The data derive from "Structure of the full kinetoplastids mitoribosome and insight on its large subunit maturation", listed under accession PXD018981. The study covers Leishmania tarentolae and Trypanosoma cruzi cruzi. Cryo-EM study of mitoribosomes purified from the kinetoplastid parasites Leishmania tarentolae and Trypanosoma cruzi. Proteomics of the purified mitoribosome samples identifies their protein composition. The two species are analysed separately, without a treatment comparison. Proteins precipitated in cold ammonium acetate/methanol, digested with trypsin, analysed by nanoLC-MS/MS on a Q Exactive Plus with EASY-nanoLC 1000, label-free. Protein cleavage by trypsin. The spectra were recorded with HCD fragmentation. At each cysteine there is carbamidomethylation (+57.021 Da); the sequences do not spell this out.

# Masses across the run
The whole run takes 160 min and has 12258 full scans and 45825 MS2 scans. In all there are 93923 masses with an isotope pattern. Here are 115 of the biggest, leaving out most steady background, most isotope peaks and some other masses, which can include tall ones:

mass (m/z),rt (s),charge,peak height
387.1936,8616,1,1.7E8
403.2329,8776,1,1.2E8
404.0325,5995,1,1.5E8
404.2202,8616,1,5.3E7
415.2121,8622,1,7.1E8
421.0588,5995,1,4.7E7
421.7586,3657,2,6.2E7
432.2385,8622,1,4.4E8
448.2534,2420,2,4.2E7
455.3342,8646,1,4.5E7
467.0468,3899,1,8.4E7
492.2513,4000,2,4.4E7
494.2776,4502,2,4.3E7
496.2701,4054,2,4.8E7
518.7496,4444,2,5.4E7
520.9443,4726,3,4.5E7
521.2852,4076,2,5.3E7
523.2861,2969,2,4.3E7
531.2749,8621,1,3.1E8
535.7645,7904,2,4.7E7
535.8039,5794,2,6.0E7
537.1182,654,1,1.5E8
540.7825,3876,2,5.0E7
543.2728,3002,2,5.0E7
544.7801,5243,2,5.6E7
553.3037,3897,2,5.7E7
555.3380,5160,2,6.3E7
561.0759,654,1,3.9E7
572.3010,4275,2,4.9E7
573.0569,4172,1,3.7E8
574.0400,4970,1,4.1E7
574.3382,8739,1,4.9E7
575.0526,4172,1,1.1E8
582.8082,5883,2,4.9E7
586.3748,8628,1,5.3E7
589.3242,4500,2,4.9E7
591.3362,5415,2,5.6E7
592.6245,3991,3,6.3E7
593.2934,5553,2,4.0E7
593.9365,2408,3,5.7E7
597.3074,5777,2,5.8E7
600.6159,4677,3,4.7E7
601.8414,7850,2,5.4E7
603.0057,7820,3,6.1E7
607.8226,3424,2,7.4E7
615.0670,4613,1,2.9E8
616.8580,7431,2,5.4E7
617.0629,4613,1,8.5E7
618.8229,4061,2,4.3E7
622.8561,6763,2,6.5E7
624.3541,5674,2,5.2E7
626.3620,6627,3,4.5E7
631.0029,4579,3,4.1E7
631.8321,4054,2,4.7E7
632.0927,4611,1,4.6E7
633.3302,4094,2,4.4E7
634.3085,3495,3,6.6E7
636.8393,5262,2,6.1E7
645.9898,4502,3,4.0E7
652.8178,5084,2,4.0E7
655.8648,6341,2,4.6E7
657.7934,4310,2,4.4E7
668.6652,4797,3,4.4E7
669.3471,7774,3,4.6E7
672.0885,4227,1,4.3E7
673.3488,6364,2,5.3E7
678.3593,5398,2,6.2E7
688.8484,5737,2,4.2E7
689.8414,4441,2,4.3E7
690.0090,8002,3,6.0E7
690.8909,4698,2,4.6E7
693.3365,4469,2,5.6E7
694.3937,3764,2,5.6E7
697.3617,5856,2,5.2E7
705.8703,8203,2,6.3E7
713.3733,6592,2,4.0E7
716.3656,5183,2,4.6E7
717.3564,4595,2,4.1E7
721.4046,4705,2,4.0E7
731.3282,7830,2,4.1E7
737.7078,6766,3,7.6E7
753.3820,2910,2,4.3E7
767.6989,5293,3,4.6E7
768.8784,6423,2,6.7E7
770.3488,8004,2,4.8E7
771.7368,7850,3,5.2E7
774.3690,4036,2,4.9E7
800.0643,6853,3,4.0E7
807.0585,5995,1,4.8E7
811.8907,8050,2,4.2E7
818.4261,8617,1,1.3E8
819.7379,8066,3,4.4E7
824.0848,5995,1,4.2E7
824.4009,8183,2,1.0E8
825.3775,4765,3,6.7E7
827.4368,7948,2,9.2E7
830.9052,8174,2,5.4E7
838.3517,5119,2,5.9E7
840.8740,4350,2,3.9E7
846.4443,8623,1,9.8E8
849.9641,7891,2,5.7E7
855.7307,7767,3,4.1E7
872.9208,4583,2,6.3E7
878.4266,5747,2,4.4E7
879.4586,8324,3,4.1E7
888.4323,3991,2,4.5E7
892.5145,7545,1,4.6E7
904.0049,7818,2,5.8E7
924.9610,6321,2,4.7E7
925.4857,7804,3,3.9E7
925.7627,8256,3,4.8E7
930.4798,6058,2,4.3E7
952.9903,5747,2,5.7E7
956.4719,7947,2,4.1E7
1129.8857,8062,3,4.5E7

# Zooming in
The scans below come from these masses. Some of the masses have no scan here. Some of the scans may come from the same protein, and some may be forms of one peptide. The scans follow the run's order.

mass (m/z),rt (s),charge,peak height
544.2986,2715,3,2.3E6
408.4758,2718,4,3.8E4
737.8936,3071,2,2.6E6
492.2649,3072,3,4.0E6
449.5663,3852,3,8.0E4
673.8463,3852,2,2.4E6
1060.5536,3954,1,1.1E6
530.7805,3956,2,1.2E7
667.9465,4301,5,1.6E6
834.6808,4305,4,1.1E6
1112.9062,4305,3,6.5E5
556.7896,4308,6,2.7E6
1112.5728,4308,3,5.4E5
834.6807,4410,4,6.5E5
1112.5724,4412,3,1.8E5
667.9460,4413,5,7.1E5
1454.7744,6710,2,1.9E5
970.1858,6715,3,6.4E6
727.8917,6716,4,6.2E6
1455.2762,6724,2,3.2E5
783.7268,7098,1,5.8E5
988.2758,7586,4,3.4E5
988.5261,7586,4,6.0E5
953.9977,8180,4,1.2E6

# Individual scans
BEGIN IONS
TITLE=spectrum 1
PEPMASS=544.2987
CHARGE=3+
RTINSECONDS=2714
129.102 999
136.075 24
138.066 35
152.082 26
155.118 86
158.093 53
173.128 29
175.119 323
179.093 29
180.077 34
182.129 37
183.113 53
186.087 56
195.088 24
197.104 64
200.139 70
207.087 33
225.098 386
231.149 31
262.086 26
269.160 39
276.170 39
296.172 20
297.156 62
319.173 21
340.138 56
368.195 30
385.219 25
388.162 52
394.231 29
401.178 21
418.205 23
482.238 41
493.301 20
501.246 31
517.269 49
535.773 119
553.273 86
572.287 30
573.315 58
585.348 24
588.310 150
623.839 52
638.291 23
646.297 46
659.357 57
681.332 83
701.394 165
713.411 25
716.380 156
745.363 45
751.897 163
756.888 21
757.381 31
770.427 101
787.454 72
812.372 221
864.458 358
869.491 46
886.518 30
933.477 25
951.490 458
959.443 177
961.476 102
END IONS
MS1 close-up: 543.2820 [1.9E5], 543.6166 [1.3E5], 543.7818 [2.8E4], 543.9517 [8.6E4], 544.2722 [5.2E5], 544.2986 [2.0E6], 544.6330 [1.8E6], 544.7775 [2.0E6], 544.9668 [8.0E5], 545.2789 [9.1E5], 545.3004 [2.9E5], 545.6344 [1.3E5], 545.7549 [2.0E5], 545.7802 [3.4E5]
Candidate peptides:
1. KANATCVVGGASAIRR, probability 99%
Source protein: tRNA/rRNA methyltransferase SpoU type domain-containing protein (LtaPh_2418100, A0A640KIY7)
Ion assignments: 175.119: y1+; 751.897: y15++; 716.380: y14++; 770.427: y8-NH3+; 787.454: y8+; 200.139: b2+; 297.156: b3-NH3+; 573.315: y11++; 659.357: y13++; 186.087: internal GGA; 158.093: y1-NH3+; 183.113: b2-NH3+; 623.839: y12++; 646.297: b6+; 869.491: y9-NH3+; 745.363: b7+; 182.129: b2-H2O+; 368.195: b4-NH3+; 886.518: y9+; 394.231: y8++; 713.411: y7-NH3+; 385.219: b4+; 585.348: y5-NH3+; 296.172: b3-H2O+; 493.301: y10++
Likely co-fragmented peptide: HSYLAVQDR, 2+, precursor 544.78. Ions: 225.098: b2+; 388.162: b3+; 418.205: y3+; 501.246: b4+; 517.269: y4+; 572.287: b5+; 588.310: y5+; 701.394: y6+; 864.458: y7+; 951.490: y8+

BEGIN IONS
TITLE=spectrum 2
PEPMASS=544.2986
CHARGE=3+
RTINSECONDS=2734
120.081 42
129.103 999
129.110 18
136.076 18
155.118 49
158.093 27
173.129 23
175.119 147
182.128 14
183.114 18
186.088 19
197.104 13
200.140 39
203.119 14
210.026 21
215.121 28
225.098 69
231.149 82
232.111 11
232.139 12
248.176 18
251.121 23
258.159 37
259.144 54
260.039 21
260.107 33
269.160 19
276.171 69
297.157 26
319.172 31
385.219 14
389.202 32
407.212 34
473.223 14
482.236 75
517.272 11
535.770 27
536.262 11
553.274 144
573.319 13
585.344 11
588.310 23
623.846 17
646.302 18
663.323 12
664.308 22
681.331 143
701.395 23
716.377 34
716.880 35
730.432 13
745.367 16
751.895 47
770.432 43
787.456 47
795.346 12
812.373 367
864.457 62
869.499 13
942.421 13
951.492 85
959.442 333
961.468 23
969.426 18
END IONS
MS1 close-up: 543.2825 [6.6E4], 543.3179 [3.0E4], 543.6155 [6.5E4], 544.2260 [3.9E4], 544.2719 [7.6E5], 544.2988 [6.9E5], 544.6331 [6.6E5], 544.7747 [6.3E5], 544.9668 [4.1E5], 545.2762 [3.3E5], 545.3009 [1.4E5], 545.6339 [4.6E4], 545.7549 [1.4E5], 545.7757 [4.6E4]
The same precursor as scan 1 and at about the same time. Recurring here: scan 1's b6+, b7+, y1+, y8+, y11++, y12++, y14++ and y15++.
Candidate peptides:
1. KANATCVVGGASAIRR, probability 90%
Source protein: tRNA/rRNA methyltransferase SpoU type domain-containing protein (LtaPh_2418100, A0A640KIY7)
Ion assignments: 175.119: y1+; 787.456: y8+; 751.895: y15++; 770.432: y8-NH3+; 200.140: b2+; 716.880: y14++ 13C; 716.377: y14++; 158.093: y1-NH3+; 297.157: b3-NH3+; 183.114: b2-NH3+; 646.302: b6+; 623.846: y12++; 745.367: b7+; 182.128: b2-H2O+; 385.219: b4+; 573.319: y11++; 730.432: y7+; 869.499: y9-NH3+; 585.344: y5-NH3+
Likely co-fragmented peptide: KFMQAYSGR, 2+, precursor 544.27. Ions: 232.139: y2+; 276.171: b2+; 319.172: y3+; 407.212: b3+; 482.236: y4+; 553.274: y5+; 681.331: y6+; 812.373: y7+; 959.442: y8+

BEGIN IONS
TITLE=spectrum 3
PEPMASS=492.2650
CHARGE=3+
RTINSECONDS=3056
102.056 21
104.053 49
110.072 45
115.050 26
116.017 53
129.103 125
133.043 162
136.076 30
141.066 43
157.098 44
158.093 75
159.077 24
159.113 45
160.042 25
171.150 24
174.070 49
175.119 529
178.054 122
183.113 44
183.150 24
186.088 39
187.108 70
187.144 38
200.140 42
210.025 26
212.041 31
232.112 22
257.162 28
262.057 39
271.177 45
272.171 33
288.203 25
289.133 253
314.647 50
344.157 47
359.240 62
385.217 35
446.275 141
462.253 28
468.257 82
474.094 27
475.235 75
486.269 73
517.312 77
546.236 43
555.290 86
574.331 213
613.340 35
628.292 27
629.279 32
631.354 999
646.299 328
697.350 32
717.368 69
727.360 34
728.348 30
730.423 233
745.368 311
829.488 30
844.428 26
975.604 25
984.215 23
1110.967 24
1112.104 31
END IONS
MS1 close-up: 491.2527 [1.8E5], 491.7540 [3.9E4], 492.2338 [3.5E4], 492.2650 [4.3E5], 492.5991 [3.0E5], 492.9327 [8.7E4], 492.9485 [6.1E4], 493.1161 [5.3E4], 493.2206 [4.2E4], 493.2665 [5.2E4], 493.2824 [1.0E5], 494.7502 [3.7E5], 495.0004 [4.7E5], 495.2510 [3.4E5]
Compared with scan 2, the neutral mass is about 156.10 Da lighter. Recurring here: that scan's b2+, b4+, b6+, b7+ and y1+. Shifted by that mass: that scan's y7+ to 574.331 (y6+ here), y8+ to 631.354 (y7+ here).
Candidate peptides:
1. KANATCVVGGASAIR, probability 99%
Source protein: tRNA/rRNA methyltransferase SpoU type domain-containing protein (LtaPh_2418100, A0A640KIY7)
Ion assignments: 631.354: y7+; 175.119: y1+; 646.299: b6+; 745.368: b7+; 730.423: y8+; 574.331: y6+; 133.043: Imm-C(cam); 446.275: y4+; 129.103: internal VG-CO; 468.257: b5-H2O+; 517.312: y5+; 158.093: y1-NH3+; 486.269: b5+; 717.368: a7+; 359.240: y3+; 314.647: b6-H2O++; 271.177: y2-NH3+; 157.098: internal VG; 183.113: b2-NH3+; 141.066: internal AS-H2O; 200.140: b2+; 186.088: internal AN; 613.340: y7-H2O+; 385.217: b4+; 727.360: b7-H2O+; 629.279: b6-NH3+; 829.488: y9+; 728.348: b7-NH3+; 628.292: b6-H2O+; 115.050: internal GG; 844.428: b8+; 288.203: y2+; 159.077: internal AS

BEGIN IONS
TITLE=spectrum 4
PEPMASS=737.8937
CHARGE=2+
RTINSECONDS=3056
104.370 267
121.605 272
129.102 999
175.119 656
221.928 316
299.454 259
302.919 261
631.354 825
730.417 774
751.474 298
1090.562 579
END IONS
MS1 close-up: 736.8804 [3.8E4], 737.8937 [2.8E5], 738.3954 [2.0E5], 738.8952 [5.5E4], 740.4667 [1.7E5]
Same neutral mass as scan 3, in a different charge state and at about the same time. The peaks in common include that scan's y1+, y7+ and y8+.
Candidate peptides:
1. KANATCVVGGASAIR, probability 90%
Source protein: tRNA/rRNA methyltransferase SpoU type domain-containing protein (LtaPh_2418100, A0A640KIY7)
Ion assignments: 631.354: y7+; 730.417: y8+; 175.119: y1+; 1090.562: y11+

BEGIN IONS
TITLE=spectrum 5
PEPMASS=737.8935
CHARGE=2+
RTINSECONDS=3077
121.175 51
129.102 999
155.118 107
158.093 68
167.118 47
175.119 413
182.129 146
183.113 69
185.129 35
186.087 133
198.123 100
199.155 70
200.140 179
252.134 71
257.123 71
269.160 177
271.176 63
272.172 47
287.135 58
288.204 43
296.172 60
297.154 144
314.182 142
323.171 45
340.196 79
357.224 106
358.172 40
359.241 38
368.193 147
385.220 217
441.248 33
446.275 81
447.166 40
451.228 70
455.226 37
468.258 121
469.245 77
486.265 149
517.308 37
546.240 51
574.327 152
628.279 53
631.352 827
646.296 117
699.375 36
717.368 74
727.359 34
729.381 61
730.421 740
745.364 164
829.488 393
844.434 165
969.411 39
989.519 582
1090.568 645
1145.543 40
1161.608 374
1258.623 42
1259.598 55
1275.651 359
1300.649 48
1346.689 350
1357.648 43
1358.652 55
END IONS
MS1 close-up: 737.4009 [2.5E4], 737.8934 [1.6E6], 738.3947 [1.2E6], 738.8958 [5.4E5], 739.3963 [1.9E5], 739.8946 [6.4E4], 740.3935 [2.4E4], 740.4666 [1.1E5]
Same precursor as scan 4 and at about the same time. The peaks in common include that scan's y1+, y7+, y8+ and y11+.
Candidate peptides:
1. KANATCVVGGASAIR, probability 99%
Source protein: tRNA/rRNA methyltransferase SpoU type domain-containing protein (LtaPh_2418100, A0A640KIY7)
Ion assignments: 631.352: y7+; 730.421: y8+; 1090.568: y11+; 989.519: y10+; 175.119: y1+; 829.488: y9+; 1161.608: y12+; 1275.651: y13+; 1346.689: y14+; 385.220: b4+; 200.140: b2+; 844.434: b8+; 745.364: b7+; 574.327: y6+; 486.265: b5+; 368.193: b4-NH3+; 182.129: b2-H2O+; 297.154: b3-NH3+; 314.182: b3+; 186.087: internal AN; 468.258: b5-H2O+; 646.296: b6+; 357.224: a4+; 446.275: y4+; 469.245: b5-NH3+; 717.368: a7+; 257.123: internal ANA; 451.228: b9++; 183.113: b2-NH3+; 158.093: y1-NH3+; 271.176: y2-NH3+; 729.381: precursor-NH3++; 296.172: b3-H2O+; 287.135: internal NAT; 628.279: b6-H2O+; 288.204: y2+; 1258.623: y13-NH3+; 447.166: internal NATC; 358.172: internal ANAT; 359.241: y3+; 517.308: y5+; 185.129: internal AI; 727.359: b7-H2O+

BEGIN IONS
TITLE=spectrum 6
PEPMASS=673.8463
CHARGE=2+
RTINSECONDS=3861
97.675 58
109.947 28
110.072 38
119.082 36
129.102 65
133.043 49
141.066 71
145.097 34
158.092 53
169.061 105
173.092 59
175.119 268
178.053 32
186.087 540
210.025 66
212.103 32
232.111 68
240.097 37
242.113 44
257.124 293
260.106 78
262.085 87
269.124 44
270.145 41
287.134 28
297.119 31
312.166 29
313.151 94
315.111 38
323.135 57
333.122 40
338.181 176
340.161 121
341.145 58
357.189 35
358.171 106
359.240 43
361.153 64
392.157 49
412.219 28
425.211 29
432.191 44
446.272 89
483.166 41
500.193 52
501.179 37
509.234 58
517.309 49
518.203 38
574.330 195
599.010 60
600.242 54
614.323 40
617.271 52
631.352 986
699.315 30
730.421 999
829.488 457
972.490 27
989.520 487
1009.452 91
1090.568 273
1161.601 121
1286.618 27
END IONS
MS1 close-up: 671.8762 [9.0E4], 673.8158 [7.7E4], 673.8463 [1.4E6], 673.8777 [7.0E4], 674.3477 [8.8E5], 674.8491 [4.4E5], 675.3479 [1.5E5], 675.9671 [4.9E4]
Against scan 5, this peptide measures about 128.09 Da lighter. Shared peaks include that scan's y5+, y6+, y7+, y8+, y9+, y10+, y11+ and y12+. Shifted by that mass: that scan's b3+ to 186.087 (b2+ here), b4+ to 257.124 (b3+ here), b5+ to 358.171 (b4+ here), b6+ to 518.203 (b5+ here), b7+ to 617.271 (b6+ here).
Candidate peptides:
1. ANATCVVGGASAIR, probability 99%
Source protein: tRNA/rRNA methyltransferase SpoU type domain-containing protein (LtaPh_2418100, A0A640KIY7)
Ion assignments: 730.421: y8+; 631.352: y7+; 186.087: b2+; 989.520: y10+; 829.488: y9+; 257.124: b3+; 1090.568: y11+; 175.119: y1+; 574.330: y6+; 340.161: b4-H2O+; 1161.601: y12+; 358.171: b4+; 169.061: b2-NH3+; 446.272: y4+; 262.085: internal TC; 260.106: internal CV; 232.111: internal CV-CO; 361.153: internal TCV; 173.092: internal AT; 341.145: b4-NH3+; 600.242: b6-NH3+; 158.092: a2+; 617.271: b6+; 500.193: b5-H2O+; 133.043: Imm-C(cam); 517.309: y5+; 432.191: internal ATCV; 269.124: internal NAT-H2O; 359.240: y3+; 614.323: y7-NH3+; 333.122: internal ATC; 315.111: internal ATC-H2O; 518.203: b5+; 501.179: b5-NH3+; 240.097: b3-NH3+; 145.097: internal AT-CO; 699.315: b7-NH3+; 287.134: internal NAT; 972.490: y10-NH3+

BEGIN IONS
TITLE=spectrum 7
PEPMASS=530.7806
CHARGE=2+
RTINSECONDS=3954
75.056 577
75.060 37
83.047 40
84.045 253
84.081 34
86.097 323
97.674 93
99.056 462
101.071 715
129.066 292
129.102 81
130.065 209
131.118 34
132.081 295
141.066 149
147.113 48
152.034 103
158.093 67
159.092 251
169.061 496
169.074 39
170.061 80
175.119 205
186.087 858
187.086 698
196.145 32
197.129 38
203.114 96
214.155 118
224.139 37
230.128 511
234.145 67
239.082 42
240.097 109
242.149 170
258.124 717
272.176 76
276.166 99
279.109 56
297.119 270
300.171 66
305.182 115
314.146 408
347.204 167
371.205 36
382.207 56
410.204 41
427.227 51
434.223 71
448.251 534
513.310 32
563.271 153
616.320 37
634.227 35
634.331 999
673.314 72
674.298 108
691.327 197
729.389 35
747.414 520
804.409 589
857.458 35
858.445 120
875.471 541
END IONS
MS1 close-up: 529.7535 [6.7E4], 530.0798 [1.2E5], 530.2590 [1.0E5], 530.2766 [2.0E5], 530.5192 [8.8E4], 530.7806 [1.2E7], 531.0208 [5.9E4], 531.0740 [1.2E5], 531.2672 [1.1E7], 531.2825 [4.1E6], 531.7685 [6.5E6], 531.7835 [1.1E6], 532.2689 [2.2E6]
Candidate peptides:
1. GQQLWTATR, probability 99%
Source protein: tRNA/rRNA methyltransferase SpoU type domain-containing protein (LtaPh_2418100, A0A640KIY7)
Ion assignments: 634.331: y5+; 186.087: b2+; 101.071: Imm-Q; 875.471: y7+; 448.251: y4+; 747.414: y6+; 169.061: b2-NH3+; 314.146: b3+; 86.097: Imm-L/I; 297.119: b3-NH3+; 84.045: Imm-Q-NH3; 159.092: Imm-W; 175.119: y1+; 242.149: internal QL; 347.204: y3+; 858.445: y7-NH3+; 214.155: internal QL-CO; 276.166: y2+; 272.176: internal LW-CO; 158.093: a2+; 300.171: internal LW; 427.227: b4+; 410.204: b4-NH3+; 616.320: y5-H2O+; 857.458: y7-H2O+
Likely co-fragmented peptide: AWLQEEASK, 2+, precursor 531.27. Ions: 147.113: y1+; 234.145: y2+; 258.124: b2+; 305.182: y3+; 371.205: b3+; 434.223: y4+; 563.271: y5+; 691.327: y6+; 804.409: y7+

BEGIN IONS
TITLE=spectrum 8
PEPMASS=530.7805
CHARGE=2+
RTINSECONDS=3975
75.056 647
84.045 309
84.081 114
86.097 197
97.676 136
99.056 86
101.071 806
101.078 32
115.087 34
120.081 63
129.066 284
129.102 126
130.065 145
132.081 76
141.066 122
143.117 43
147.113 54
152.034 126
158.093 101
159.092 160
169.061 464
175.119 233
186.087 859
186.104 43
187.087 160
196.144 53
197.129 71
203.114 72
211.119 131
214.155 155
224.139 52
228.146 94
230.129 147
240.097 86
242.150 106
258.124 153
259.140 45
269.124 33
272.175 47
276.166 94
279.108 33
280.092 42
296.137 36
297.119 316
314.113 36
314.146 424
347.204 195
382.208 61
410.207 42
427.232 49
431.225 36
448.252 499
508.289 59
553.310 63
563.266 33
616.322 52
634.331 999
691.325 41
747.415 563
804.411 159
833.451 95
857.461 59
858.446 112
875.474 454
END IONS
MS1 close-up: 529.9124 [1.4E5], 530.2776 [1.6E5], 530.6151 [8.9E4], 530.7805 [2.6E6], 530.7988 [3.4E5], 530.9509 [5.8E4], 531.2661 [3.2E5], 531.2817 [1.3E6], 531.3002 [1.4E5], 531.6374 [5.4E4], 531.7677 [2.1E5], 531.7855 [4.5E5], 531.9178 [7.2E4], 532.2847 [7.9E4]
Same precursor as scan 7 and at about the same time. Shared peaks include that scan's b4+, y1+, y2+, y3+, y4+, y5+, y6+ and y7+.
Candidate peptides:
1. GQQLWTATR, probability 99%
Source protein: tRNA/rRNA methyltransferase SpoU type domain-containing protein (LtaPh_2418100, A0A640KIY7)
Ion assignments: 634.331: y5+; 186.087: b2+; 101.071: Imm-Q; 747.415: y6+; 448.252: y4+; 169.061: b2-NH3+; 875.474: y7+; 314.146: b3+; 297.119: b3-NH3+; 84.045: Imm-Q-NH3; 175.119: y1+; 86.097: Imm-L/I; 347.204: y3+; 159.092: Imm-W; 214.155: internal QL-CO; 858.446: y7-NH3+; 242.150: internal QL; 158.093: a2+; 276.166: y2+; 857.461: y7-H2O+; 616.322: y5-H2O+; 427.232: b4+; 259.140: y2-NH3+; 410.207: b4-NH3+; 296.137: b3-H2O+; 431.225: y4-NH3+

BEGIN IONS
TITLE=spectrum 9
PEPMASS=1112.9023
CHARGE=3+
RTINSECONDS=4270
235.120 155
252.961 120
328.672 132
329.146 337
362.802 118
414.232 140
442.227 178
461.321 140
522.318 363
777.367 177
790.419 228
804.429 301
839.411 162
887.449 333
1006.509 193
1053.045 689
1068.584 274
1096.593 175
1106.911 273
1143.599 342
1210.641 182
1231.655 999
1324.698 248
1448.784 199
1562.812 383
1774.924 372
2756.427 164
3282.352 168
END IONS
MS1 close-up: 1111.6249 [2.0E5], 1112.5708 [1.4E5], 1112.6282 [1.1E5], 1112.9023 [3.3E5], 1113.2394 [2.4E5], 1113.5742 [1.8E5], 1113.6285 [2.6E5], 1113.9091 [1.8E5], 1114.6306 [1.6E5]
Candidate peptides:
1. AAADLPHKDQALPPHPQSHNAAASTSSLPHLR selected as M+1, probability 90%
Source protein: tRNA/rRNA methyltransferase SpoU type domain-containing protein (LtaPh_2418100, A0A640KIY7)
Ion assignments: 1231.655: b12+; 1053.045: y20++; 1562.812: b15+; 522.318: y4+; 329.146: b4+; 887.449: y17++; 804.429: b8+; 1068.584: y10+; 1106.911: precursor-NH3+++; 1324.698: y13+; 1006.509: b19++; 1210.641: y12+; 442.227: b5+; 235.120: internal PH; 414.232: a5+

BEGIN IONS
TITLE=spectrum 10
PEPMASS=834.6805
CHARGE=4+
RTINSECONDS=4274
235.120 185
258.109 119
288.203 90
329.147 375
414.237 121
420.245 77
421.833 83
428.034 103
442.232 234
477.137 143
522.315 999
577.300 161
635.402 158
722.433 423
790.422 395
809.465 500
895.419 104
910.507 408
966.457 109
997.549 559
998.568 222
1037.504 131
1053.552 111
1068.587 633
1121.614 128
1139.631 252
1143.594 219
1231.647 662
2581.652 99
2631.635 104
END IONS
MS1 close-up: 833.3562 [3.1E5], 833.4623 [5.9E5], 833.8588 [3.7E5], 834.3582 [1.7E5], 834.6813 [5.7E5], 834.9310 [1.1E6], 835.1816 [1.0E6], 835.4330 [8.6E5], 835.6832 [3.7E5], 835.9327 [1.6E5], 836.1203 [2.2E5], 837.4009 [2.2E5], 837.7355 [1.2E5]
Candidate peptides:
1. AAADLPHKDQALPPHPQSHNAAASTSSLPHLR, probability 90%
Source protein: tRNA/rRNA methyltransferase SpoU type domain-containing protein (LtaPh_2418100, A0A640KIY7)
Ion assignments: 522.315: y4+; 1231.647: b12+; 1068.587: y10+; 997.549: y9+; 809.465: y7+; 722.433: y6+; 910.507: y8+; 329.147: b4+; 1139.631: y11+; 442.232: b5+; 235.120: internal PH; 635.402: y5+; 1121.614: y11-H2O+; 414.237: a5+; 258.109: internal AAD; 288.203: y2+

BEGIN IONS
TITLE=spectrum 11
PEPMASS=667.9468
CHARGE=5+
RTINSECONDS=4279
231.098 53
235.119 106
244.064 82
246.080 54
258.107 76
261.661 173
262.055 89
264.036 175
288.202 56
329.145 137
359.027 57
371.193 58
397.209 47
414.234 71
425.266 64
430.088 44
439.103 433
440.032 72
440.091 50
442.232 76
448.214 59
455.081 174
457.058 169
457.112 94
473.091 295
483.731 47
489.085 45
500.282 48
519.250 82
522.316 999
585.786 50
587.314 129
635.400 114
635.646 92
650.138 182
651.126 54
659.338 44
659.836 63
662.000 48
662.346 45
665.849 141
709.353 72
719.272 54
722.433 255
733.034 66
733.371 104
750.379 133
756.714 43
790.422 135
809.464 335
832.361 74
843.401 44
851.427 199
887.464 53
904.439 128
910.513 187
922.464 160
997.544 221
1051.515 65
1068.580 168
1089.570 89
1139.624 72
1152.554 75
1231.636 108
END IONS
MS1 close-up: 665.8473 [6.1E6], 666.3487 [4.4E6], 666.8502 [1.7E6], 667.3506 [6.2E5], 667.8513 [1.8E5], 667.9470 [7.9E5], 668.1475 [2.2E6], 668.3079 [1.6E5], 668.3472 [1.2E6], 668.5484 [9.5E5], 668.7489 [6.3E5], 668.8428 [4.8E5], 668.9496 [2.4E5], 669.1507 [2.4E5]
Same neutral mass as scan 10, at another charge and at about the same time. The peaks in common include that scan's y4+, y5+, y6+, y7+, y8+, y9+, y10+ and y11+.
Candidate peptides:
1. AAADLPHKDQALPPHPQSHNAAASTSSLPHLR, probability 90%
Source protein: tRNA/rRNA methyltransferase SpoU type domain-containing protein (LtaPh_2418100, A0A640KIY7)
Ion assignments: 522.316: y4+; 809.464: y7+; 722.433: y6+; 997.544: y9+; 910.513: y8+; 261.661: y4++; 1068.580: y10+; 329.145: b4+; 635.400: y5+; 1231.636: b12+; 235.119: internal PH; 733.371: b21+++ 13C; 442.232: b5+; 258.107: internal AAD; 709.353: b20+++; 1139.624: y11+; 414.234: a5+; 733.034: b21+++; 425.266: y3+; 371.193: internal AADL; 288.202: y2+; 887.464: y17++; 397.209: internal ADLP; 756.714: b22+++

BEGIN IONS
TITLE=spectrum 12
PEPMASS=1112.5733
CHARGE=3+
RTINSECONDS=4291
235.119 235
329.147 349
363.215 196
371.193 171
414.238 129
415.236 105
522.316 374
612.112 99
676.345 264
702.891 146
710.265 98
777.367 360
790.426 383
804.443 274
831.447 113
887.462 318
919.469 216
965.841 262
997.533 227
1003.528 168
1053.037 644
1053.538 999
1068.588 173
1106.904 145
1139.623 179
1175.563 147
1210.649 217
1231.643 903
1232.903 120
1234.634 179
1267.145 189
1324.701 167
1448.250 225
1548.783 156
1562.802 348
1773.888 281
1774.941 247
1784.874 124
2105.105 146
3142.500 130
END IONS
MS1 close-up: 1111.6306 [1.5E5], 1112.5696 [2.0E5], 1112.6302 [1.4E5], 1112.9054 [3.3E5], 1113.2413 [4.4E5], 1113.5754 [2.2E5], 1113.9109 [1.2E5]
The same neutral mass as scan 11, at another charge and at about the same time. Shared peaks include that scan's b4+, b12+, y4+, y9+, y10+, y11+ and y17++.
Candidate peptides:
1. AAADLPHKDQALPPHPQSHNAAASTSSLPHLR, probability 90%
Source protein: tRNA/rRNA methyltransferase SpoU type domain-containing protein (LtaPh_2418100, A0A640KIY7)
Ion assignments: 1053.538: y20++ 13C; 1231.643: b12+; 1053.037: y20++; 522.316: y4+; 329.147: b4+; 1562.802: b15+; 887.462: y17++; 1773.888: y17+; 804.443: b8+; 676.345: b7+; 235.119: internal PH; 997.533: y9+; 1210.649: y12+; 919.469: b9+; 363.215: internal PHK; 1139.623: y11+; 1068.588: y10+; 371.193: internal AADL; 1324.701: y13+; 1548.783: y15+; 2105.105: y20+; 1106.904: precursor-NH3+++

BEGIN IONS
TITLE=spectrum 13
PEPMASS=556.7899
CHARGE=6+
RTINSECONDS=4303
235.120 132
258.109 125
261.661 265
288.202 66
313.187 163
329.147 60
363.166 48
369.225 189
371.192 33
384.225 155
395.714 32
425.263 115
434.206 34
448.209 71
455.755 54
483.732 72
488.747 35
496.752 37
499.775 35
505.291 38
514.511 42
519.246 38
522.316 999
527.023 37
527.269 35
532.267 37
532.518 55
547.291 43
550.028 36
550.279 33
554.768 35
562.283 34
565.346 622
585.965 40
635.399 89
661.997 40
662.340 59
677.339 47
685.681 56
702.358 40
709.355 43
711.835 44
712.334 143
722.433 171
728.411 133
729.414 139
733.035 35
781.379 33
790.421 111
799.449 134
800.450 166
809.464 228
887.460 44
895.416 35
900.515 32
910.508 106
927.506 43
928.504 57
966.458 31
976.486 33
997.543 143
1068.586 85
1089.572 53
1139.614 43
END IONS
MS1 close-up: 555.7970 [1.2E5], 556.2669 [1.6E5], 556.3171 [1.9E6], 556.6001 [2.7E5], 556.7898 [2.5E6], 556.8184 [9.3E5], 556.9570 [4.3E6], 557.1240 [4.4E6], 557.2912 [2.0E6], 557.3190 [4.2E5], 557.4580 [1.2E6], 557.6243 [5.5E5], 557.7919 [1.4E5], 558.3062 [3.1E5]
Same neutral mass as scan 11, at another charge and at about the same time. Shared peaks include that scan's y5+, y6+, y7+, y8+, y9+, y10+, y11+ and y17++.
Candidate peptides:
1. AAADLPHKDQALPPHPQSHNAAASTSSLPHLR, probability 90%
Source protein: tRNA/rRNA methyltransferase SpoU type domain-containing protein (LtaPh_2418100, A0A640KIY7)
Ion assignments: 522.316: y4+; 261.661: y4++; 809.464: y7+; 722.433: y6+; 313.187: internal QAL; 997.543: y9+; 235.120: internal PH; 258.109: internal AAD; 425.263: y3+; 910.508: y8+; 635.399: y5+; 1068.586: y10+; 288.202: y2+; 329.147: b4+; 455.755: y8++; 677.339: internal PHKDQA; 887.460: y17++; 1139.614: y11+; 709.355: b20+++; 702.358: y20+++; 505.291: y4-NH3+; 733.035: b21+++; 371.192: internal AADL

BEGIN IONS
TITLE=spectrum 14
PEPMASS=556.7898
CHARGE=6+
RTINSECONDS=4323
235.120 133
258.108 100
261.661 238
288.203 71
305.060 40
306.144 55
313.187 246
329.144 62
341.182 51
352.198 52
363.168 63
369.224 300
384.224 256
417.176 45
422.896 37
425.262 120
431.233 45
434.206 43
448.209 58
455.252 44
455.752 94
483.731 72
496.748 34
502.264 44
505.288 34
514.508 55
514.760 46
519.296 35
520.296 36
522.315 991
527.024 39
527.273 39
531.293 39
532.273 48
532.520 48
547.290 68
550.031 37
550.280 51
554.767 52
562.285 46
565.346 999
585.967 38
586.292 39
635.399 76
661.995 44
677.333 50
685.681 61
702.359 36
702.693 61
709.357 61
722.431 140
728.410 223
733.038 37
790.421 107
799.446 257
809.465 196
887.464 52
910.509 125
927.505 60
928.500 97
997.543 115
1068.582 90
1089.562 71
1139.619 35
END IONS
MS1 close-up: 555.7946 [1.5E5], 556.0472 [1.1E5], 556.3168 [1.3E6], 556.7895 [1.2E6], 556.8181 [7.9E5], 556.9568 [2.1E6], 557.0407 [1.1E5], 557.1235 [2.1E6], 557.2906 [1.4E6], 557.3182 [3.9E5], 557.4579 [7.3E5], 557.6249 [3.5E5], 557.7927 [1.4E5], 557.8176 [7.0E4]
Same precursor as scan 13 and at about the same time. Shared peaks include that scan's y5+, y6+, y7+, y8+, y9+, y10+, y11+ and y20+++.
Candidate peptides:
1. AAADLPHKDQALPPHPQSHNAAASTSSLPHLR, probability 90%
Source protein: tRNA/rRNA methyltransferase SpoU type domain-containing protein (LtaPh_2418100, A0A640KIY7)
Ion assignments: 522.315: y4+; 313.187: internal QAL; 261.661: y4++; 809.465: y7+; 722.431: y6+; 910.509: y8+; 425.262: y3+; 997.543: y9+; 258.108: internal AAD; 1068.582: y10+; 635.399: y5+; 288.203: y2+; 329.144: b4+; 709.357: b20+++; 702.693: y20+++ 13C; 677.333: internal PHKDQA; 733.038: b21+++; 702.359: y20+++; 1139.619: y11+; 505.288: y4-NH3+

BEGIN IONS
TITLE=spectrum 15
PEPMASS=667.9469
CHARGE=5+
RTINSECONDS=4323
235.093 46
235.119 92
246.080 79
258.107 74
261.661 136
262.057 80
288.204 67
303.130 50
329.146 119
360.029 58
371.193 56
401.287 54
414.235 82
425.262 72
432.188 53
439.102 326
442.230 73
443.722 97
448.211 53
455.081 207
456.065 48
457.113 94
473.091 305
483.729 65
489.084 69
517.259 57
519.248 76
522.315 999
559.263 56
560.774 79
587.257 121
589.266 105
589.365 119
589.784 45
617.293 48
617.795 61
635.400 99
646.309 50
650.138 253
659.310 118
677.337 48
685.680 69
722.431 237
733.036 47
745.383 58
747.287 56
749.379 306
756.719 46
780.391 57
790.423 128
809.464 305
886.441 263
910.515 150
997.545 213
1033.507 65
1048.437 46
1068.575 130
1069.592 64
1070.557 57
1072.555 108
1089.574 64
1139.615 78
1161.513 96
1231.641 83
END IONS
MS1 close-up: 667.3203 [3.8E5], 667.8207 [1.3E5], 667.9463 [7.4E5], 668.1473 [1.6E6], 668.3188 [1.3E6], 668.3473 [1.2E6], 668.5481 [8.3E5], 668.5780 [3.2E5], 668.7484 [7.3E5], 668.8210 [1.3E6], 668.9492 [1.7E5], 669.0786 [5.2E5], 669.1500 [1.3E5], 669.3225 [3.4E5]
The same neutral mass as scan 12, in a different charge state. Recurring here: scan 12's b4+, b12+, y4+, y9+, y10+ and y11+.
Candidate peptides:
1. AAADLPHKDQALPPHPQSHNAAASTSSLPHLR, probability 90%
Source protein: tRNA/rRNA methyltransferase SpoU type domain-containing protein (LtaPh_2418100, A0A640KIY7)
Ion assignments: 522.315: y4+; 809.464: y7+; 722.431: y6+; 997.545: y9+; 910.515: y8+; 261.661: y4++; 1068.575: y10+; 329.146: b4+; 635.400: y5+; 1231.641: b12+; 414.235: a5+; 1139.615: y11+; 258.107: internal AAD; 442.230: b5+; 425.262: y3+; 288.204: y2+; 780.391: b23+++; 371.193: internal AADL; 677.337: internal PHKDQA; 733.036: b21+++; 756.719: b22+++

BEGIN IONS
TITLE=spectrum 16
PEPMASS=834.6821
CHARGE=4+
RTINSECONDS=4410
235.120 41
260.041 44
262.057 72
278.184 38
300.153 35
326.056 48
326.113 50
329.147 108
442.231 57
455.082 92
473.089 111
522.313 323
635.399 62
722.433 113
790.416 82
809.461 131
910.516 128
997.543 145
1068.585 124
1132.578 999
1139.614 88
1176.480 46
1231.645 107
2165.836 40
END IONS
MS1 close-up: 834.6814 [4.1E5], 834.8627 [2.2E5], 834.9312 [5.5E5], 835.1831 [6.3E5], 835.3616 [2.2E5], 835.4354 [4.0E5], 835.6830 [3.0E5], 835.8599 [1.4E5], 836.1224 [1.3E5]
The same neutral mass as scan 15, at another charge. Shared peaks include scan 15's y4+, y5+, y6+, y7+, y8+, y9+, y10+ and y11+.
Candidate peptides:
1. AAADLPHKDQALPPHPQSHNAAASTSSLPHLR, probability 90%
Source protein: tRNA/rRNA methyltransferase SpoU type domain-containing protein (LtaPh_2418100, A0A640KIY7)
Ion assignments: 522.313: y4+; 997.543: y9+; 809.461: y7+; 910.516: y8+; 1068.585: y10+; 722.433: y6+; 329.147: b4+; 1231.645: b12+; 1139.614: y11+; 635.399: y5+; 442.231: b5+; 235.120: internal PH

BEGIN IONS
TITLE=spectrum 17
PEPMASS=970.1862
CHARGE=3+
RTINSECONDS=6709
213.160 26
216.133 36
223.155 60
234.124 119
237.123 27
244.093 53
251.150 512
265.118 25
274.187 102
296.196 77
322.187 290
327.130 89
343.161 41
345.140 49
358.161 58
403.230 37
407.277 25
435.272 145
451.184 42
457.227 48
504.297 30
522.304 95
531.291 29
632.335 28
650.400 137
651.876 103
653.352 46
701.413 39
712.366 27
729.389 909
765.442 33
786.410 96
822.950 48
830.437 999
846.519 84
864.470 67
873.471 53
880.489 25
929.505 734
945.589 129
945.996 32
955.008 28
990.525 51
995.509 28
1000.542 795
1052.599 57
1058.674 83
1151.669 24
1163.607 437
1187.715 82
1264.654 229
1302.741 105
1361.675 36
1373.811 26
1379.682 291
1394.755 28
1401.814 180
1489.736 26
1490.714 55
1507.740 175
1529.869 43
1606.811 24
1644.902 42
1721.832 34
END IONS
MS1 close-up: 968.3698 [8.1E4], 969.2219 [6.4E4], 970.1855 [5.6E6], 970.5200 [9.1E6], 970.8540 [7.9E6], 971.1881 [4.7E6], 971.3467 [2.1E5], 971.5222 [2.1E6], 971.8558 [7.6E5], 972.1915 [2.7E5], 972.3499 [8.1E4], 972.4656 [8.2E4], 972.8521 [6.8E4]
Candidate peptides:
1. LHALSKPVVLEDVQDTYAVTPTQEVR, probability 99%
Source protein: tRNA/rRNA methyltransferase SpoU type domain-containing protein (LtaPh_2418100, A0A640KIY7)
Ion assignments: 830.437: y7+; 729.389: y6+; 1000.542: y9+; 929.505: y8+; 251.150: b2+; 1163.607: y10+; 1379.682: y12+; 322.187: b3+; 1264.654: y11+; 1401.814: b13+; 1507.740: y13+; 435.272: b4+; 650.400: b6+; 945.589: b9+; 1302.741: b12+; 651.876: b12++; 274.187: y2+; 522.304: b5+; 327.130: internal QDT-H2O; 846.519: b8+; 1058.674: b10+; 1187.715: b11+; 296.196: internal PVV; 864.470: b16-H2O++; 223.155: a2+; 358.161: internal LED; 1490.714: y13-NH3+; 244.093: internal QD; 873.471: b16++; 990.525: b18++; 345.140: internal QDT; 822.950: b15++; 457.227: internal VLED; 653.352: internal PVVLED; 1529.869: b14+; 451.184: internal DTYA; 1644.902: b15+; 343.161: internal DVQ; 701.413: b13++; 403.230: y3+; 216.133: internal SK; 1361.675: y12-H2O+; 1721.832: y15+; 765.442: b14++; 945.996: b17-H2O++; 504.297: b5-H2O+; 531.291: y4+; 955.008: b17++; 632.335: y5+; 712.366: y6-NH3+; 237.123: internal TY-CO; 1373.811: a13+; 213.160: internal VL; 1489.736: y13-H2O+; 265.118: internal TY; 407.277: a4+; 1606.811: y14+

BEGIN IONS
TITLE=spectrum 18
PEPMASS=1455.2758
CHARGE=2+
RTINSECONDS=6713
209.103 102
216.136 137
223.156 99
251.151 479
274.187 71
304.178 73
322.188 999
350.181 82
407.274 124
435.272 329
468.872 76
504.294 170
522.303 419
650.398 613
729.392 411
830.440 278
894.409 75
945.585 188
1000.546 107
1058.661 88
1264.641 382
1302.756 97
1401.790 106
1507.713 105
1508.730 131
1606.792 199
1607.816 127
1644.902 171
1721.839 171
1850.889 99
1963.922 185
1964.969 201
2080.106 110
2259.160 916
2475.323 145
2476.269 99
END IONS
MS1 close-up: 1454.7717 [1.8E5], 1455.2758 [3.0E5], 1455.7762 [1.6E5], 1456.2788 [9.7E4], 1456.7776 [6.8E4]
Candidate peptides:
1. LHALSKPVVLEDVQDTYAVTPTQEVR selected as M+1, probability 99%
Source protein: tRNA/rRNA methyltransferase SpoU type domain-containing protein (LtaPh_2418100, A0A640KIY7)
Ion assignments: 322.188: b3+; 2259.160: y20+; 650.398: b6+; 251.151: b2+; 522.303: b5+; 729.392: y6+; 1264.641: y11+; 435.272: b4+; 830.440: y7+; 1606.792: y14+; 945.585: b9+; 1963.922: y17+; 1644.902: b15+; 1721.839: y15+; 504.294: b5-H2O+; 216.136: internal SK; 1508.730: y13+ 13C; 407.274: a4+; 1000.546: y9+; 1401.790: b13+; 1507.713: y13+; 209.103: internal HA; 223.156: a2+; 1850.889: y16+; 1302.756: b12+; 1058.661: b10+; 304.178: b3-H2O+; 274.187: y2+

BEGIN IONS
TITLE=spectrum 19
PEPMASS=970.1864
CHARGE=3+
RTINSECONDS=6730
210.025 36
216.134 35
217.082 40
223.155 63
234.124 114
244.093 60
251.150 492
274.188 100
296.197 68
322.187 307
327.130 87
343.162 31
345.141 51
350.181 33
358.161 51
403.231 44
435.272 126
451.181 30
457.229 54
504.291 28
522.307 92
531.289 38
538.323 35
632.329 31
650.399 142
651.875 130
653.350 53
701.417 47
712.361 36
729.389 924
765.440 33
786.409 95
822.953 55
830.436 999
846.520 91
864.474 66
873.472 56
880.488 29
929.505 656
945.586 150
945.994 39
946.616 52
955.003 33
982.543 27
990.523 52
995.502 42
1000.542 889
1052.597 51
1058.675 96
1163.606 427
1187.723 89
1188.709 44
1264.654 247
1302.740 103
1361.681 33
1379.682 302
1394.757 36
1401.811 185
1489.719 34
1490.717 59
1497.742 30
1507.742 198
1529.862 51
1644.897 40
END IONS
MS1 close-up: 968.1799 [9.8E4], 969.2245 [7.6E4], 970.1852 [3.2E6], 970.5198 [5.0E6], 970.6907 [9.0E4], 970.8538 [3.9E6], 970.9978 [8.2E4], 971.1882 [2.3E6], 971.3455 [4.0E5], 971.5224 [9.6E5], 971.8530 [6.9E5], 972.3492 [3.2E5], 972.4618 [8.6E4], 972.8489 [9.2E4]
Same precursor as scan 17 and at about the same time. Shared peaks include scan 17's y6+, y7+, y8+, y9+, y10+, y11+, y12+ and y13+.
Candidate peptides:
1. LHALSKPVVLEDVQDTYAVTPTQEVR, probability 99%
Source protein: tRNA/rRNA methyltransferase SpoU type domain-containing protein (LtaPh_2418100, A0A640KIY7)
Ion assignments: 830.436: y7+; 729.389: y6+; 1000.542: y9+; 929.505: y8+; 251.150: b2+; 1163.606: y10+; 322.187: b3+; 1379.682: y12+; 1264.654: y11+; 1507.742: y13+; 1401.811: b13+; 945.586: b9+; 650.399: b6+; 651.875: b12++; 435.272: b4+; 1302.740: b12+; 274.188: y2+; 1058.675: b10+; 522.307: b5+; 846.520: b8+; 1187.723: b11+; 327.130: internal QDT-H2O; 296.197: internal PVV; 864.474: b16-H2O++; 223.155: a2+; 244.093: internal QD; 1490.717: y13-NH3+; 873.472: b16++; 822.953: b15++; 457.229: internal VLED; 653.350: internal PVVLED; 990.523: b18++; 1529.862: b14+; 345.141: internal QDT; 358.161: internal LED; 403.231: y3+; 217.082: internal DT; 1644.897: b15+; 945.994: b17-H2O++; 531.289: y4+; 712.361: y6-NH3+; 538.323: internal PVVLE; 216.134: internal SK; 1489.719: y13-H2O+; 1361.681: y12-H2O+; 955.003: b17++; 765.440: b14++; 343.162: internal DVQ; 451.181: internal DTYA; 504.291: b5-H2O+

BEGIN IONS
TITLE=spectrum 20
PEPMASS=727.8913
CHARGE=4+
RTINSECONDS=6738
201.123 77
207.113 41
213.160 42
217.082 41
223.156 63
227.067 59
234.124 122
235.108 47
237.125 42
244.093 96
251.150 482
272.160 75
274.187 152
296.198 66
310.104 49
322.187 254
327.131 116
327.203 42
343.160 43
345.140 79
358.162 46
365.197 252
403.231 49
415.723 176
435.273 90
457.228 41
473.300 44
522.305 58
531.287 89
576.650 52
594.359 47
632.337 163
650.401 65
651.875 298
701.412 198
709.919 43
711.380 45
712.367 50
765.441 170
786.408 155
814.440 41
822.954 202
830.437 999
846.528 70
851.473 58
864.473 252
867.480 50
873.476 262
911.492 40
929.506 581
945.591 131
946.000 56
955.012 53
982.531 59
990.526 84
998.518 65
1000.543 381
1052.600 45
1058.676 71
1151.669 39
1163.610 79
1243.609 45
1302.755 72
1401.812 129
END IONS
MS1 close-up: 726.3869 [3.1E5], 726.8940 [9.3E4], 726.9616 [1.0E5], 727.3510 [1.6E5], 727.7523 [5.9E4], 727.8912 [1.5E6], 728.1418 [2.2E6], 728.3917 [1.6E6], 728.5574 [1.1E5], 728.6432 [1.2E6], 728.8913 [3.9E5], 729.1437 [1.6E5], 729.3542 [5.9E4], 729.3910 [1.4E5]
The same neutral mass as scan 17, in a different charge state and at about the same time. The peaks in common include scan 17's y2+, y3+, y4+, y5+, y7+, y8+, y9+ and y10+.
Candidate peptides:
1. LHALSKPVVLEDVQDTYAVTPTQEVR, probability 99%
Source protein: tRNA/rRNA methyltransferase SpoU type domain-containing protein (LtaPh_2418100, A0A640KIY7)
Ion assignments: 830.437: y7+; 929.506: y8+; 251.150: b2+; 1000.543: y9+; 651.875: b12++; 873.476: b16++; 322.187: b3+; 365.197: y6++; 864.473: b16-H2O++; 822.954: b15++; 701.412: b13++; 415.723: y7++; 765.441: b14++; 632.337: y5+; 274.187: y2+; 945.591: b9+; 1401.812: b13+; 327.131: internal QDT-H2O; 244.093: internal QD; 435.273: b4+; 531.287: y4+; 990.526: b18++; 1163.610: y10+; 345.140: internal QDT; 201.123: internal LS; 272.160: internal ALS; 1302.755: b12+; 1058.676: b10+; 846.528: b8+; 296.198: internal PVV; 650.401: b6+; 223.156: a2+; 982.531: y9-H2O+; 522.305: b5+; 946.000: b17-H2O++; 955.012: b17++; 712.367: y6-NH3+; 403.231: y3+; 235.108: internal YA; 594.359: b11++; 358.162: internal LED; 711.380: y6-H2O+; 473.300: b9++; 343.160: internal DVQ; 213.160: internal VL; 217.082: internal DT; 207.113: internal YA-CO; 457.228: internal VLED; 814.440: b15-NH3++; 911.492: y8-H2O+

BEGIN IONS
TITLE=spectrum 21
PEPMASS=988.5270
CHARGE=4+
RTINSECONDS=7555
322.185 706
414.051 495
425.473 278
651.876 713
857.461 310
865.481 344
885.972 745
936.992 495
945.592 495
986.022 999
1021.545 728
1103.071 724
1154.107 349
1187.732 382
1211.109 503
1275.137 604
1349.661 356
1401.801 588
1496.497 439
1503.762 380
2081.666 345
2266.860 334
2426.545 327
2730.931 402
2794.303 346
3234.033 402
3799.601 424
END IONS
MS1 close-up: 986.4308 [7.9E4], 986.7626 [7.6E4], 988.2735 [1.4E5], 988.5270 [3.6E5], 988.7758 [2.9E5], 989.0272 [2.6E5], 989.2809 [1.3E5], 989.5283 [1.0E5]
Candidate peptides:
1. LHALSKPVVLEDVQDTYAVTPTQEVRGQQLWTATR selected as M+1, probability 90%
Source protein: tRNA/rRNA methyltransferase SpoU type domain-containing protein (LtaPh_2418100, A0A640KIY7)
Ion assignments: 986.022: y17++; 885.972: y15++; 1021.545: y18++; 1103.071: y19++; 651.876: b12++; 322.185: b3+; 1275.137: y22++; 1401.801: b13+; 1211.109: y21++; 945.592: b9+; 1187.732: b11+; 857.461: y7-H2O+

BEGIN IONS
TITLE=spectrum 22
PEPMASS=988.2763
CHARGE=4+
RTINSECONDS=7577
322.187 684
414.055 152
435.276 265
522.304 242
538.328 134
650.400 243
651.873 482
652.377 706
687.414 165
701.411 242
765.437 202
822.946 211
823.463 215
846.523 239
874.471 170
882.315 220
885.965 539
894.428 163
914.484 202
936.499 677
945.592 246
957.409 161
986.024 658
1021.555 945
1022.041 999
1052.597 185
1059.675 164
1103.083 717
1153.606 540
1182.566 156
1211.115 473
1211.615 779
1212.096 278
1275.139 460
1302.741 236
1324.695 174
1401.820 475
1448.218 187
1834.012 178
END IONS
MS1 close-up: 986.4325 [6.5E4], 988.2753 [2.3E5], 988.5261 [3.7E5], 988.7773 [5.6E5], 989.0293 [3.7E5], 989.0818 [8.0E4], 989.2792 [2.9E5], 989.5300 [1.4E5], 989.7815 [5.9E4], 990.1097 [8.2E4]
Against scan 19, the neutral mass is about 1041.54 Da heavier. Recurring here: that scan's b6+, b8+, b9+, b12+, b12++, b13+, b14++ and b15++.
Candidate peptides:
1. LHALSKPVVLEDVQDTYAVTPTQEVRGQQLWTATR, probability 90%
Source protein: tRNA/rRNA methyltransferase SpoU type domain-containing protein (LtaPh_2418100, A0A640KIY7)
Ion assignments: 1021.555: y18++; 1211.615: y21++ 13C; 1103.083: y19++; 652.377: b12++ 13C; 322.187: b3+; 936.499: y16++; 986.024: y17++; 1153.606: y20++; 885.965: y15++; 651.873: b12++; 1401.820: b13+; 1211.115: y21++; 1275.139: y22++; 435.276: b4+; 945.592: b9+; 650.400: b6+; 522.304: b5+; 701.411: b13++; 846.523: b8+; 1302.741: b12+; 822.946: b15++; 765.437: b14++; 1324.695: y23++; 538.328: internal PVVLE

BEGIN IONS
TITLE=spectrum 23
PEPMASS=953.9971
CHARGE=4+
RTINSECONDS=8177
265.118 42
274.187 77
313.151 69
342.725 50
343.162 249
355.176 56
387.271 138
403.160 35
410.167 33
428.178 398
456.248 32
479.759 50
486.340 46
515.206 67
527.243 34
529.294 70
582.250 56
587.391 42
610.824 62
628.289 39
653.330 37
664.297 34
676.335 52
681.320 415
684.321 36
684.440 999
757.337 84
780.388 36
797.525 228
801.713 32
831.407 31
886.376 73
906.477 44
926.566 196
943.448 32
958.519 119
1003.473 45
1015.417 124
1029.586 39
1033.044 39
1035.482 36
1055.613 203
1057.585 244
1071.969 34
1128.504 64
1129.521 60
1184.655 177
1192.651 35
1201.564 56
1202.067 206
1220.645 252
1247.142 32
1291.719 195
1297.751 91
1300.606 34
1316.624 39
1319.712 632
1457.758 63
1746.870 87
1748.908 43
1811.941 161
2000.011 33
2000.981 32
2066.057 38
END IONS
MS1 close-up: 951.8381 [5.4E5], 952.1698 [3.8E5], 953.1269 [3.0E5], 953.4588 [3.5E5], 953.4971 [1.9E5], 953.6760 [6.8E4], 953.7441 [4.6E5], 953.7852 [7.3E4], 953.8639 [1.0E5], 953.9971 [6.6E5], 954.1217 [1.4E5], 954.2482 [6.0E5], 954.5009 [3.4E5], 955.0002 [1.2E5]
Candidate peptides:
1. TYNIRPNVVYVPNTDPGVPAWCLEEELPTVIVR selected as M+2, probability 99%
Source protein: tRNA/rRNA methyltransferase SpoU type domain-containing protein (LtaPh_2418100, A0A640KIY7)
Ion assignments: 684.440: y6+; 1319.712: b11+; 428.178: internal PNTD; 1220.645: b10+; 1057.585: b9+; 797.525: y7+; 1055.613: y9+; 926.566: y8+; 1291.719: a11+; 1184.655: y10+; 1811.941: y15+; 387.271: y3+; 958.519: b8+; 1297.751: y11+; 1746.870: b15+; 757.337: internal PAWCLE; 274.187: y2+; 529.294: b9++; 313.151: internal PNT; 515.206: internal PAWC; 1457.758: y12+; 610.824: b10++; 582.250: internal PNTDPG; 355.176: internal PAW; 479.759: b8++; 342.725: y6++; 486.340: y4+; 906.477: y15++; 587.391: y5+; 265.118: b2+; 1033.044: y18++; 628.289: internal PAWCL; 1029.586: a9+; 1192.651: a10+; 2000.011: b18+

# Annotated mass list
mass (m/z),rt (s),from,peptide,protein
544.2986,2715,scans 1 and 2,KANATCVVGGASAIRR,tRNA/rRNA methyltransferase SpoU type domain-containing protein (A0A640KIY7)
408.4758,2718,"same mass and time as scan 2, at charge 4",KANATCVVGGASAIRR,tRNA/rRNA methyltransferase SpoU type domain-containing protein (A0A640KIY7)
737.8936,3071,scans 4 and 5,KANATCVVGGASAIR,tRNA/rRNA methyltransferase SpoU type domain-containing protein (A0A640KIY7)
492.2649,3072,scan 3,KANATCVVGGASAIR,tRNA/rRNA methyltransferase SpoU type domain-containing protein (A0A640KIY7)
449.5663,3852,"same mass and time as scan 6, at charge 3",ANATCVVGGASAIR,tRNA/rRNA methyltransferase SpoU type domain-containing protein (A0A640KIY7)
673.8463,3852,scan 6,ANATCVVGGASAIR,tRNA/rRNA methyltransferase SpoU type domain-containing protein (A0A640KIY7)
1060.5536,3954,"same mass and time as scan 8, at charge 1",GQQLWTATR,tRNA/rRNA methyltransferase SpoU type domain-containing protein (A0A640KIY7)
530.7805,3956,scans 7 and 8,GQQLWTATR,tRNA/rRNA methyltransferase SpoU type domain-containing protein (A0A640KIY7)
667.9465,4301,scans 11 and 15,AAADLPHKDQALPPHPQSHNAAASTSSLPHLR,tRNA/rRNA methyltransferase SpoU type domain-containing protein (A0A640KIY7)
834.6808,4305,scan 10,AAADLPHKDQALPPHPQSHNAAASTSSLPHLR,tRNA/rRNA methyltransferase SpoU type domain-containing protein (A0A640KIY7)
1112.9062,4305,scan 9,AAADLPHKDQALPPHPQSHNAAASTSSLPHLR selected as M+1,tRNA/rRNA methyltransferase SpoU type domain-containing protein (A0A640KIY7)
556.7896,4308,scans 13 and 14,AAADLPHKDQALPPHPQSHNAAASTSSLPHLR,tRNA/rRNA methyltransferase SpoU type domain-containing protein (A0A640KIY7)
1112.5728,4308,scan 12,AAADLPHKDQALPPHPQSHNAAASTSSLPHLR,tRNA/rRNA methyltransferase SpoU type domain-containing protein (A0A640KIY7)
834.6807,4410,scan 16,AAADLPHKDQALPPHPQSHNAAASTSSLPHLR,tRNA/rRNA methyltransferase SpoU type domain-containing protein (A0A640KIY7)
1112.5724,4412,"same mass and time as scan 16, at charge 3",AAADLPHKDQALPPHPQSHNAAASTSSLPHLR,tRNA/rRNA methyltransferase SpoU type domain-containing protein (A0A640KIY7)
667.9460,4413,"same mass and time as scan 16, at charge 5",AAADLPHKDQALPPHPQSHNAAASTSSLPHLR,tRNA/rRNA methyltransferase SpoU type domain-containing protein (A0A640KIY7)
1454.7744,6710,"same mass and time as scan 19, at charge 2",LHALSKPVVLEDVQDTYAVTPTQEVR,tRNA/rRNA methyltransferase SpoU type domain-containing protein (A0A640KIY7)
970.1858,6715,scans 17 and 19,LHALSKPVVLEDVQDTYAVTPTQEVR,tRNA/rRNA methyltransferase SpoU type domain-containing protein (A0A640KIY7)
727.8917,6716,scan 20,LHALSKPVVLEDVQDTYAVTPTQEVR,tRNA/rRNA methyltransferase SpoU type domain-containing protein (A0A640KIY7)
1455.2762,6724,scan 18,LHALSKPVVLEDVQDTYAVTPTQEVR selected as M+1,tRNA/rRNA methyltransferase SpoU type domain-containing protein (A0A640KIY7)
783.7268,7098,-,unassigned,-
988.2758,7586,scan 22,LHALSKPVVLEDVQDTYAVTPTQEVRGQQLWTATR,tRNA/rRNA methyltransferase SpoU type domain-containing protein (A0A640KIY7)
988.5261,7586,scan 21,LHALSKPVVLEDVQDTYAVTPTQEVRGQQLWTATR selected as M+1,tRNA/rRNA methyltransferase SpoU type domain-containing protein (A0A640KIY7)
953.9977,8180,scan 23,TYNIRPNVVYVPNTDPGVPAWCLEEELPTVIVR selected as M+2,tRNA/rRNA methyltransferase SpoU type domain-containing protein (A0A640KIY7)

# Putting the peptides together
- Scans 1, 2, 3, 4, 5, 6, 7, 8, 9, 10, 11, 12, 13, 14, 15, 16, 17, 18, 19, 20, 21, 22 and 23: 8 peptides of tRNA/rRNA methyltransferase SpoU type domain-containing protein (LtaPh_2418100, A0A640KIY7). These scans cover residues 70-136, 146-161 and 165-197 of its 514 residues.